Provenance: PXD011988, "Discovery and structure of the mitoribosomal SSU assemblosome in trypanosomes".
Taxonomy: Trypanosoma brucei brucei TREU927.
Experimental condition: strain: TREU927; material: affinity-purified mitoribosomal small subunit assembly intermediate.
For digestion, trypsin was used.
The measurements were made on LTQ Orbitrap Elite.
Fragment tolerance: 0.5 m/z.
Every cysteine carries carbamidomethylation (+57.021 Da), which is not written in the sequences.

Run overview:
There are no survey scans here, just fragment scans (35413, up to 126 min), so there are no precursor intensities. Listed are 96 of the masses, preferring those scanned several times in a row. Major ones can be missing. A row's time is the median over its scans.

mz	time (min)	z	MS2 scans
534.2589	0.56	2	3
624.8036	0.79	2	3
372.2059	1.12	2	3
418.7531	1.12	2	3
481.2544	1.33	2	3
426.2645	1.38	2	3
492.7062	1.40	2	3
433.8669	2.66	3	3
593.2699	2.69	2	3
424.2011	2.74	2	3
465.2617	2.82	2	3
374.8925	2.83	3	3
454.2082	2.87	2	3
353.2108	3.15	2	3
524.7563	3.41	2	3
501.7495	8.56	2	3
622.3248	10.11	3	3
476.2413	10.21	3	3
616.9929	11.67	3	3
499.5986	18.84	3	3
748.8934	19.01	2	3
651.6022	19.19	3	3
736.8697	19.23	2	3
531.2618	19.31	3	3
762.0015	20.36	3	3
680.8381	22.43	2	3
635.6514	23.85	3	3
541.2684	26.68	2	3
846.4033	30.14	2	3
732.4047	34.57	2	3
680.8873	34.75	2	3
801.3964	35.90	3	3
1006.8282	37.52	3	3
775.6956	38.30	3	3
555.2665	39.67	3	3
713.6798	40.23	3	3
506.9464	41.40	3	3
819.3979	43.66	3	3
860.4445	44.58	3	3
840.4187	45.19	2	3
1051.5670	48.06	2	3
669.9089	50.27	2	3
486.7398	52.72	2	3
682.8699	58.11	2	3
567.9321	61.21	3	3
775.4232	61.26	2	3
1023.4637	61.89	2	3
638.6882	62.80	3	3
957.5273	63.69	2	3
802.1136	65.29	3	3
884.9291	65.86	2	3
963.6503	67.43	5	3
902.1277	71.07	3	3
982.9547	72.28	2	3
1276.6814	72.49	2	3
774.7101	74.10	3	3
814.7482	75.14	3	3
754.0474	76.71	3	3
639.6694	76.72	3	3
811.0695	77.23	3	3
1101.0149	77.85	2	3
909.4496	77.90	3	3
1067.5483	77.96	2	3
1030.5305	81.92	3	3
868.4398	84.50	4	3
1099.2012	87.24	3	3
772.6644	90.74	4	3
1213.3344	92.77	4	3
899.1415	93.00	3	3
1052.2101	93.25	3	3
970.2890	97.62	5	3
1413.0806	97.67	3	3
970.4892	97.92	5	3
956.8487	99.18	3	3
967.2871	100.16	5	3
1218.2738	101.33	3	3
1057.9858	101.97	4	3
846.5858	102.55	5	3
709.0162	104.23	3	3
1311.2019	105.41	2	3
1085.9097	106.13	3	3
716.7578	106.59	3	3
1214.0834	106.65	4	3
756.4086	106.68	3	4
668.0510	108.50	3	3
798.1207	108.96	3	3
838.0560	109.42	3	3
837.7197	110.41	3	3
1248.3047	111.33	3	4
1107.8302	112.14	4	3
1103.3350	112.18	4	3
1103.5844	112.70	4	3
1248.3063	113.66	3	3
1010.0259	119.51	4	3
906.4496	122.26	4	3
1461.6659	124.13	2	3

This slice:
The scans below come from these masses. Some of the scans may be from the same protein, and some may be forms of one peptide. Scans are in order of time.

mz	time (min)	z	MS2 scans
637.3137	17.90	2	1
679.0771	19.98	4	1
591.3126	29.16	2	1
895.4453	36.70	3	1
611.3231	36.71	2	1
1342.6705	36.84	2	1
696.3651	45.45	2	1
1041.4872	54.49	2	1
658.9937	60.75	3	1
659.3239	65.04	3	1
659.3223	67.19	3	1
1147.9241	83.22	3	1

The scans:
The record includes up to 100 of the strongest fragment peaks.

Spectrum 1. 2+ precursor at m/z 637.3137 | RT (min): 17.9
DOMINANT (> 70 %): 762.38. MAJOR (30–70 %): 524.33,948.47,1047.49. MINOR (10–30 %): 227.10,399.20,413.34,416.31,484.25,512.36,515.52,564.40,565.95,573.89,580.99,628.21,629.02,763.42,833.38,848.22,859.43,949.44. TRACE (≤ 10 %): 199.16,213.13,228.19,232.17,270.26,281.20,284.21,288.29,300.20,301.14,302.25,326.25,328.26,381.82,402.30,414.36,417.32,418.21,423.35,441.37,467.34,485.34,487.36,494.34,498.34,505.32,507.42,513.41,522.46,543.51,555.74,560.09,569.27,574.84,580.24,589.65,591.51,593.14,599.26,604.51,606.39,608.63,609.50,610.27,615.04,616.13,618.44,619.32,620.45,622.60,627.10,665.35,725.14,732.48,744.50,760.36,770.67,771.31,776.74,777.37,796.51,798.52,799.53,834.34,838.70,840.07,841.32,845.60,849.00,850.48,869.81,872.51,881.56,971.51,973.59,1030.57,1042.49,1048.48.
Assignment: ILVDAPCSGEGR - 99%
Protein: SAM-dependent MTase RsmB/NOP-type domain-containing protein (Tb05.3C6.540, Q582C3)
Fragment assignments:
ion	m/z
y2	232.17
y4	418.21
y5	505.32
y6	665.35
y7	762.38
y8	833.38
y9	948.47
y10	1047.49
y10++	524.33
y11++	580.99
b2	227.10
b3	326.25
b4	441.37
b5	512.36
b6	609.50
b10	1042.49
y5-H2O	487.36
y10-H2O++	515.52
b4-H2O	423.35
b5-H2O	494.34
a2	199.16
a4	413.34
precursor-H2O++	628.21
b5 isotope	513.41
y7 isotope	763.42
y8 isotope	834.34
y9 isotope	949.44
y10 isotope	1048.48

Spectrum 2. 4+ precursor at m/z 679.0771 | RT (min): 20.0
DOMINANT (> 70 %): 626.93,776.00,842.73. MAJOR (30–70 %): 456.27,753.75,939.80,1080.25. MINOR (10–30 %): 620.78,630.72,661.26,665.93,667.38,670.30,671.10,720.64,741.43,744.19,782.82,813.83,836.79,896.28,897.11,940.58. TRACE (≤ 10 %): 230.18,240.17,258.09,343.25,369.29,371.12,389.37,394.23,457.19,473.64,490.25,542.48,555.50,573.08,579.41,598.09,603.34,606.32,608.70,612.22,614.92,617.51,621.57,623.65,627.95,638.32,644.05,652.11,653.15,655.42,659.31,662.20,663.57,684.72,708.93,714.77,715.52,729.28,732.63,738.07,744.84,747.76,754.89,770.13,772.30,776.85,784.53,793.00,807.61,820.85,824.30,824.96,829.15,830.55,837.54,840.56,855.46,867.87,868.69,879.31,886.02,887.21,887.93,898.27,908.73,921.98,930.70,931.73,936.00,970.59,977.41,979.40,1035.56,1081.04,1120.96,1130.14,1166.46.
Assignment: STSLPSSNPHFHHGCIVANDVSPPR - 99%
Protein: SAM-dependent MTase RsmB/NOP-type domain-containing protein (Tb05.3C6.540, Q582C3)
Fragment assignments:
ion	m/z
y3	369.29
y4	456.27
y6	670.30
y7	784.53
y8	855.46
y21+++	776.00
y22+++	813.83
y23+++	842.73
b14++	744.19
b20++	1080.25
b20+++	720.64
b21+++	753.75
y4 isotope	457.19

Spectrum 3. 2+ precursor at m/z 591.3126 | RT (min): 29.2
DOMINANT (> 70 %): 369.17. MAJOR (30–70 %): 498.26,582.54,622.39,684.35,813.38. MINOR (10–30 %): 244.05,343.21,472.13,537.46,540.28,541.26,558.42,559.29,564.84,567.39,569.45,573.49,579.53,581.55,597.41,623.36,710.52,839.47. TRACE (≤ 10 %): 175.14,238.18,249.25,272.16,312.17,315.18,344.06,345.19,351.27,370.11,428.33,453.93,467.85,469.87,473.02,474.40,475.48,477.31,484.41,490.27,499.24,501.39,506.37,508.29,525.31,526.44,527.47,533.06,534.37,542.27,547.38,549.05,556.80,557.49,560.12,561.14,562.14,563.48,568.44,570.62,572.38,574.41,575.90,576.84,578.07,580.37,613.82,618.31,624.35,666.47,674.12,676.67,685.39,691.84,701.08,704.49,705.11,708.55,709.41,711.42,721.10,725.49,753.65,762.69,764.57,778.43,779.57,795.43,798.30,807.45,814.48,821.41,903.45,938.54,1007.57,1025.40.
Assignment: DGAVELVEPPR - 99%
Protein: SAM-dependent MTase RsmB/NOP-type domain-containing protein (Tb05.3C6.540, Q582C3)
Fragment assignments:
ion	m/z
y1	175.14
y2	272.16
y3	369.17
y4	498.26
y5	597.41
y6	710.52
y7	839.47
y8	938.54
y8++	469.87
b3	244.05
b4	343.21
b5	472.13
b7	684.35
b8	813.38
b10	1007.57
y7-H2O	821.41
b8-H2O	795.43
a4	315.18
precursor-H2O++	582.54
y3 isotope	370.11
b5 isotope	473.02
y4 isotope	499.24
b7 isotope	685.39
y6 isotope	711.42
b8 isotope	814.48

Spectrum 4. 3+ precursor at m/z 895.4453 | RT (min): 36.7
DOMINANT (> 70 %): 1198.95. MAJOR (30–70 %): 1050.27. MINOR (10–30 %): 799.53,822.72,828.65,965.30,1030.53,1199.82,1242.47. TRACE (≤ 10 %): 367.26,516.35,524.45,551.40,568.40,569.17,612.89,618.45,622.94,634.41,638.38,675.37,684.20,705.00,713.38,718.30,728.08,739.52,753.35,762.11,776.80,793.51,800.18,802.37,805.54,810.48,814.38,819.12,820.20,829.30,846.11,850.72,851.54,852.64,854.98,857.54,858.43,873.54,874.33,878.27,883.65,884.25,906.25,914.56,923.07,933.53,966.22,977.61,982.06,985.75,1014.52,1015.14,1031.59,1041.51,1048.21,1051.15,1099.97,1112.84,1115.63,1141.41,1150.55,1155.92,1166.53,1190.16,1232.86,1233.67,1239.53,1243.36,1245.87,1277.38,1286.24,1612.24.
Assignment: NSSPTVAVTQFHGQSLPLETGASGGNK - 99%
Protein: SAM-dependent MTase RsmB/NOP-type domain-containing protein (Tb05.3C6.540, Q582C3)
Fragment assignments:
ion	m/z
y11	1030.53
y16++	776.80
y17++	850.72
y18++	914.56
y19++	965.30
y20++	1014.52
y21++	1050.27
y24++	1198.95
y24+++	799.53
y25++	1242.47
b14++	728.08
y25-H2O+++	822.72
b16-H2O++	819.12
y11 isotope	1031.59

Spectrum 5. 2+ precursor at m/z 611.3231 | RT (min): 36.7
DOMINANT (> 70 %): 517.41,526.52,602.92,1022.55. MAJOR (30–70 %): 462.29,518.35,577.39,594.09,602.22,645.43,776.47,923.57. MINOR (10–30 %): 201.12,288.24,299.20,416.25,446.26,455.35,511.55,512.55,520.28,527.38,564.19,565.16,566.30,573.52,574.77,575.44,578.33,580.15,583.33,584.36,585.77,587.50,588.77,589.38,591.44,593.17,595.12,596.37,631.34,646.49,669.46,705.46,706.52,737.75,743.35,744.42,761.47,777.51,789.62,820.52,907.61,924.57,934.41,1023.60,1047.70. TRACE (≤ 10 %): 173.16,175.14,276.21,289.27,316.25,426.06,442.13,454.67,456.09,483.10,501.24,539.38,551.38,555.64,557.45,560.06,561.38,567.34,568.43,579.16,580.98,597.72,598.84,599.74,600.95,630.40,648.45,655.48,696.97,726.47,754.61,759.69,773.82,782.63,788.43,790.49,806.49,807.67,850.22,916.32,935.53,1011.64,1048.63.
Assignment: GLQFMQTQLR - 99%
Protein: SAM-dependent MTase RsmB/NOP-type domain-containing protein (Tb05.3C6.540, Q582C3)
Fragment assignments:
ion	m/z
y1	175.14
y2	288.24
y3	416.25
y4	517.41
y5	645.43
y6	776.47
y7	923.57
y7++	462.29
y8++	526.52
b3	299.20
b4	446.26
b5	577.39
b6	705.46
b7	806.49
b8	934.41
b7-H2O	788.43
precursor-H2O++	602.22
y4 isotope	518.35
b5 isotope	578.33
y5 isotope	646.49
y6 isotope	777.51
y7 isotope	924.57
b8 isotope	935.53

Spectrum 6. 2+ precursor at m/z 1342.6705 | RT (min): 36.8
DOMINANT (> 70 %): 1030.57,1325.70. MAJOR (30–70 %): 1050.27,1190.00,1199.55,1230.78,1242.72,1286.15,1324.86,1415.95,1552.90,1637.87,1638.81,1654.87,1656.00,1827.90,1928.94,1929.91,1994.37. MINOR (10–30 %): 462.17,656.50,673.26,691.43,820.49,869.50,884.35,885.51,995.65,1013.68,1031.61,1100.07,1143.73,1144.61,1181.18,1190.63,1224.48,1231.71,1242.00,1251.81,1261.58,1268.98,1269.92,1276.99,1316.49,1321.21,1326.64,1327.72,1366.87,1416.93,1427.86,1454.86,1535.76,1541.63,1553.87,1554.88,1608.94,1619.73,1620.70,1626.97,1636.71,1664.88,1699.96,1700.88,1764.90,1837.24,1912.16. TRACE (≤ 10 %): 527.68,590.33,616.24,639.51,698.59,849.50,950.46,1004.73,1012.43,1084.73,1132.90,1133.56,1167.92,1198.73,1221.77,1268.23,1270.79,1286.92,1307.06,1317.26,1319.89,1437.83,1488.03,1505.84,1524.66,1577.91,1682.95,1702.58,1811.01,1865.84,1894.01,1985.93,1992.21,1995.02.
The same neutral mass as scan 4, in a different charge state and at about the same time. Shared peaks include scan 4's y11, y21++ and y24++.
Assignment: NSSPTVAVTQFHGQSLPLETGASGGNK - 99%
Protein: SAM-dependent MTase RsmB/NOP-type domain-containing protein (Tb05.3C6.540, Q582C3)
Fragment assignments:
ion	m/z
y5	462.17
y7	590.33
y8	691.43
y9	820.49
y11	1030.57
y12	1143.73
y13	1230.78
y13++	616.24
y15	1415.95
y16	1552.90
y17	1699.96
y18	1827.90
y19	1928.94
y21++	1050.27
y24++	1198.73
b11	1132.90
b14	1454.86
b16	1654.87
y11-H2O	1012.43
y11-NH3	1013.68
y17-NH3	1682.95
y18-NH3	1811.01
b7-H2O	639.51
b12-H2O	1251.81
b14-NH3	1437.83
b16-NH3	1637.87
b12 or b26++	1269.92
y11 isotope	1031.61
y13 isotope	1231.71
y15 isotope	1416.93
y16 isotope	1553.87
b16-NH3 isotope	1638.81
b16 isotope	1656.00
y19 isotope	1929.91

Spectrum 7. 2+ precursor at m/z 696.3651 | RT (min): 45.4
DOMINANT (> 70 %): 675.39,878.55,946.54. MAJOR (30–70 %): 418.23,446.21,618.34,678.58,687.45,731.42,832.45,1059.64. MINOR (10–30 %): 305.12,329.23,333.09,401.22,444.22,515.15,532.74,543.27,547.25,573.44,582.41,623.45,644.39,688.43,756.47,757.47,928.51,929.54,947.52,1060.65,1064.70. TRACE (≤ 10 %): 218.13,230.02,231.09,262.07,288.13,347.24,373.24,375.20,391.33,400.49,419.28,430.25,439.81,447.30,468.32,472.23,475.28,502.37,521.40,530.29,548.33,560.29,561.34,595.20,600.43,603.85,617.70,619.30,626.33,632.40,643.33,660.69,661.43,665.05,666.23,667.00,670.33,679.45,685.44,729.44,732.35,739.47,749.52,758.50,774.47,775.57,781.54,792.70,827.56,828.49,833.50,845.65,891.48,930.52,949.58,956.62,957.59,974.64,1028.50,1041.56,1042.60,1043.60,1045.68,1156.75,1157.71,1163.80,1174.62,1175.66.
Assignment: AGGFLNTLAEAEAK - 90%
Protein: SAM-dependent MTase RsmB/NOP-type domain-containing protein (Tb05.3C6.540, Q582C3)
Fragment assignments:
ion	m/z
y2	218.13
y3	347.24
y4	418.23
y5	547.25
y6	618.34
y7	731.42
y8	832.45
y9	946.54
y10	1059.64
y11++	603.85
b4	333.09
b5	446.21
b6	560.29
b7	661.43
b8	774.47
b10	974.64
b11	1045.68
b12	1174.62
y3-H2O	329.23
y4-NH3	401.22
y9-H2O	928.51
y9-NH3	929.54
y10-H2O	1041.56
y10-NH3	1042.60
b6-NH3	543.27
b7-H2O	643.33
b7-NH3	644.39
b8-H2O	756.47
b8-NH3	757.47
b9-NH3	828.49
b11-NH3	1028.50
a4	305.12
precursor-H2O++	687.45
y4 isotope	419.28
b5 isotope	447.30
y5 isotope	548.33
b6 isotope	561.34
y6 isotope	619.30
y7 isotope	732.35
b8-NH3 isotope	758.50
b8 isotope	775.57
y8 isotope	833.50
y9-NH3 isotope	930.52
y9 isotope	947.52
y10-NH3 isotope	1043.60
y10 isotope	1060.65
b12 isotope	1175.66

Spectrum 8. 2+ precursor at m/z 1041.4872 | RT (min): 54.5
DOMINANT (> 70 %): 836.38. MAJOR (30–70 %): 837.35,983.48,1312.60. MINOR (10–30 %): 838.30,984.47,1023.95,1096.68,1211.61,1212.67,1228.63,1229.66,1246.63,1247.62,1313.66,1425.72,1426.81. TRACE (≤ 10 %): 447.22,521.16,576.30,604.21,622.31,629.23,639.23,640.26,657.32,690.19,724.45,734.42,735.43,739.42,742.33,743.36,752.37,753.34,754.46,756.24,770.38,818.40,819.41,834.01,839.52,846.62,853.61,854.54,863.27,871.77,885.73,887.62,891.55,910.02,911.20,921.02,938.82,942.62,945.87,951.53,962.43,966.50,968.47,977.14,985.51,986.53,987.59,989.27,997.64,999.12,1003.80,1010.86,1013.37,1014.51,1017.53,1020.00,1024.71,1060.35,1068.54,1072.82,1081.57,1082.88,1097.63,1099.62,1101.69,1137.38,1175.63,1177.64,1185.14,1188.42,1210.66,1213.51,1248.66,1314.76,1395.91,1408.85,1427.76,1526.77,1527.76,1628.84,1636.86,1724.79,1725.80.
Assignment: GEGNPTTLTDLFPYEGNEK - 99%
Protein: SAM-dependent MTase RsmB/NOP-type domain-containing protein (Tb05.3C6.540, Q582C3)
Fragment assignments:
ion	m/z
y4	447.22
y5	576.30
y6	739.42
y7	836.38
y8	983.48
y9	1096.68
y10	1211.61
y11	1312.60
y12	1425.72
y13	1526.77
y15	1724.79
b7	657.32
b8	770.38
b10	986.53
b11	1099.62
b12	1246.63
y7-H2O	818.40
y8-NH3	966.50
b7-H2O	639.23
b7-NH3	640.26
b8-H2O	752.37
b8-NH3	753.34
b10-H2O	968.47
b11-H2O	1081.57
b12-H2O	1228.63
a7	629.23
a8	742.33
b8-NH3 isotope	754.46
y7 isotope	837.35
y8 isotope	984.47
b10 isotope	987.59
y9 isotope	1097.63
y10 isotope	1212.67
b12-H2O isotope	1229.66
y11 isotope	1313.66
y12 isotope	1426.81

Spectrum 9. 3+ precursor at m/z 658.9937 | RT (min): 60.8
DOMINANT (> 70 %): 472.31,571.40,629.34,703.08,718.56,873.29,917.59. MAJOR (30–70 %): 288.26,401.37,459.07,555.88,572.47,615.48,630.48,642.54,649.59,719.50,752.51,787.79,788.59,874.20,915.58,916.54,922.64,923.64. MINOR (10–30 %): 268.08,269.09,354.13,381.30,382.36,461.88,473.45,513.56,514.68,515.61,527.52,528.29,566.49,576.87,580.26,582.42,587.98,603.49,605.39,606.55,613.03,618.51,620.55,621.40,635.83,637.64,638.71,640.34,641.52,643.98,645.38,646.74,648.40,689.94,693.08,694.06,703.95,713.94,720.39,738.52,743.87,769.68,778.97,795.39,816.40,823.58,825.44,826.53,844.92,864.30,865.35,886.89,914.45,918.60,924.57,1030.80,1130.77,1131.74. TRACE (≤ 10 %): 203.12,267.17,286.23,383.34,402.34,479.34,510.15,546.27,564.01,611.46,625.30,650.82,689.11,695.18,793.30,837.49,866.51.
Assignment: VMPHCNGGAEGFFVALLR - 99%
Protein: SAM-dependent MTase RsmB/NOP-type domain-containing protein (Tb05.3C6.540, Q582C3)
Fragment assignments:
ion	m/z
y2	288.26
y3	401.37
y4	472.31
y5	571.40
y6	718.56
y8	922.64
y16++	873.29
b5	625.30
b10++	527.52
b11++	555.88
b12++	629.34
b13++	703.08
b14++	752.51
b15++	787.79
a8	825.44
y3 isotope	402.34
y4 isotope	473.45
y5 isotope	572.47
y6 isotope	719.50

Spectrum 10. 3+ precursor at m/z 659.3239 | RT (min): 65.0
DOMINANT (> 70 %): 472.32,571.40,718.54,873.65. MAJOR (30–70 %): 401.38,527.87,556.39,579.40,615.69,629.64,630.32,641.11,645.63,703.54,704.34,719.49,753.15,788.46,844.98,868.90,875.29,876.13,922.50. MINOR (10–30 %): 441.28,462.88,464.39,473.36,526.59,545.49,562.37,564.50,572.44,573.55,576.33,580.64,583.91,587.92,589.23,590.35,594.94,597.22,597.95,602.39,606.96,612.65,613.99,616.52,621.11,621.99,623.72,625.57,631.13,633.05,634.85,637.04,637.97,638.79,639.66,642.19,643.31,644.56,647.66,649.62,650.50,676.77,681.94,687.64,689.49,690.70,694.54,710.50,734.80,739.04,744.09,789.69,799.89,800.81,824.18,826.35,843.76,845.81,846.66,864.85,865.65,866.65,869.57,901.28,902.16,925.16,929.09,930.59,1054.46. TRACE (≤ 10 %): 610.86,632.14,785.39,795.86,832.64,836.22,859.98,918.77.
Relative to scan 9, the neutral mass is about 0.99 Da heavier. Recurring here: that scan's b12++, b13++, y3, y4, y5, y6, y8 and y16++.
Assignment: VMPHCN[+0.9840]GGAEGFFVALLR - 80%
Protein: SAM-dependent MTase RsmB/NOP-type domain-containing protein (Tb05.3C6.540, Q582C3), if the peptide is right
Fragment assignments:
ion	m/z
y3	401.38
y4	472.32
y5	571.40
y6	718.54
y7	865.65
y8	922.50
y16++	873.65
b10	1054.46
b10++	527.87
b11++	556.39
b12++	629.64
b13++	703.54
b14++	753.15
b15++	788.46
b16++	844.98
y4 isotope	473.36
y5 isotope	572.44
y6 isotope	719.49
y7 isotope	866.65

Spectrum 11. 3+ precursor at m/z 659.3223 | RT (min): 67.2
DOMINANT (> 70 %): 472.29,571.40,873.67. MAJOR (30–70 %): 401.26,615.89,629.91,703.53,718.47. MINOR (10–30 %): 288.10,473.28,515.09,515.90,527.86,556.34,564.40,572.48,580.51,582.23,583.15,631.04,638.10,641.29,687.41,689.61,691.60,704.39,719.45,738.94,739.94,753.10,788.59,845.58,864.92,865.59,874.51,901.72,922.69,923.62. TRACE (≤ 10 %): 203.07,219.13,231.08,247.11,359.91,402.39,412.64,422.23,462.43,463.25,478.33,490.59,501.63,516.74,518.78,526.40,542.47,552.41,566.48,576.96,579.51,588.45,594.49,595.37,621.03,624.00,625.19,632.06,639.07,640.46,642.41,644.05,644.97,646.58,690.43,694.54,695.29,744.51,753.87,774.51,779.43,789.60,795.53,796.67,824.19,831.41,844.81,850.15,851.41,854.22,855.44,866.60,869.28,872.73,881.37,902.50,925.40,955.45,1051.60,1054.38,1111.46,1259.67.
Compared with scan 9, this peptide measures about 0.99 Da heavier. Shared peaks include that scan's b13++, y2, y3, y4, y5, y6, y8 and y16++.
Assignment: VMPHCN[+0.9840]GGAEGFFVALLR - 90%
Protein: SAM-dependent MTase RsmB/NOP-type domain-containing protein (Tb05.3C6.540, Q582C3)
Fragment assignments:
ion	m/z
y2	288.10
y3	401.26
y4	472.29
y5	571.40
y6	718.47
y6++	359.91
y7	865.59
y8	922.69
y9	1051.60
y9++	526.40
y16++	873.67
b2	231.08
b8	854.22
b9	925.40
b9++	463.25
b10	1054.38
b10++	527.86
b11	1111.46
b11++	556.34
b12++	629.91
b13++	703.53
b14++	753.10
b15++	788.59
b16++	844.81
b17++	901.72
a2	203.07
y3 isotope	402.39
y4 isotope	473.28
y5 isotope	572.48
y6 isotope	719.45
y7 isotope	866.60
y8 isotope	923.62

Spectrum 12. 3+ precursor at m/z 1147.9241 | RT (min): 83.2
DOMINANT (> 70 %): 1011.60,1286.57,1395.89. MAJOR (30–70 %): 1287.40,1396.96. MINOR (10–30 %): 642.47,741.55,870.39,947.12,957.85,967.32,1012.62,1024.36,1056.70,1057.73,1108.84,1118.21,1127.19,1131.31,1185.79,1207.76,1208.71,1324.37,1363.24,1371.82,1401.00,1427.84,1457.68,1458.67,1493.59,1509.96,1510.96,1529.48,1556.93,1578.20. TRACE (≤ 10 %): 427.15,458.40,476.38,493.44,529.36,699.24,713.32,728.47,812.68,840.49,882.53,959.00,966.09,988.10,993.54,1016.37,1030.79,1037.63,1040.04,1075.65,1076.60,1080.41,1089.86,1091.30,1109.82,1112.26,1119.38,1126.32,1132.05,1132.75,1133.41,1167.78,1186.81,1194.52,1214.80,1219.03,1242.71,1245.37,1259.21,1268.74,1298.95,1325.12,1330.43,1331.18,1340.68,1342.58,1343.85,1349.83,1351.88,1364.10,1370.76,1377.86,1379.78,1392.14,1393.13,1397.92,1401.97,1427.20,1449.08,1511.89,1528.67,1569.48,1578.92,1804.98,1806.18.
Assignment: AVNLCSVGGHIVYSTCTLNPLEDEAVIAAVLR - 99%
Protein: SAM-dependent MTase RsmB/NOP-type domain-containing protein (Tb05.3C6.540, Q582C3)
Fragment assignments:
ion	m/z
y4	458.40
y5	529.36
y6	642.47
y7	741.55
y8	812.68
y10	1056.70
y11	1185.79
y12	1298.95
y13	1395.89
y14	1509.96
y20++	1118.21
y25++	1349.83
b12	1207.76
b13	1370.76
b18++	967.32
b19++	1024.36
b26++	1401.00
b29++	1528.67
b30++	1578.20
y13-H2O	1377.86
b9-H2O	840.49
b14 or b27++	1457.68
y10 isotope	1057.73
y11 isotope	1186.81
b12 isotope	1208.71
y13 isotope	1396.96
y14 isotope	1510.96

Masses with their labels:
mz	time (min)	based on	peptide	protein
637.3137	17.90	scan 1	ILVDAPCSGEGR	Tb05.3C6.540
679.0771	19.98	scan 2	STSLPSSNPHFHHGCIVANDVSPPR	Tb05.3C6.540
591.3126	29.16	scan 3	DGAVELVEPPR	Tb05.3C6.540
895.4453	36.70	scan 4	NSSPTVAVTQFHGQSLPLETGASGGNK	Tb05.3C6.540
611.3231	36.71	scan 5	GLQFMQTQLR	Tb05.3C6.540
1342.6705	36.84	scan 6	NSSPTVAVTQFHGQSLPLETGASGGNK	Tb05.3C6.540
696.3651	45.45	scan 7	AGGFLNTLAEAEAK	Tb05.3C6.540
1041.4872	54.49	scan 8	GEGNPTTLTDLFPYEGNEK	Tb05.3C6.540
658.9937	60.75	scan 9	VMPHCNGGAEGFFVALLR	Tb05.3C6.540
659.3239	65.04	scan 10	VMPHCN[+0.9840]GGAEGFFVALLR (uncertain)	Tb05.3C6.540, if the peptide is right
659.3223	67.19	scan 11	VMPHCN[+0.9840]GGAEGFFVALLR	Tb05.3C6.540
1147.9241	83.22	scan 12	AVNLCSVGGHIVYSTCTLNPLEDEAVIAAVLR	Tb05.3C6.540

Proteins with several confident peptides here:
- Scans 1, 2, 3, 4, 5, 6, 7, 8, 9, 11 and 12: 9 peptides of SAM-dependent MTase RsmB/NOP-type domain-containing protein (Tb05.3C6.540, Q582C3). These scans cover residues 337-361, 371-397, 401-412, 428-437, 442-484, 507-539 and 551-568 of its 935 residues. Scan 10 may belong here too.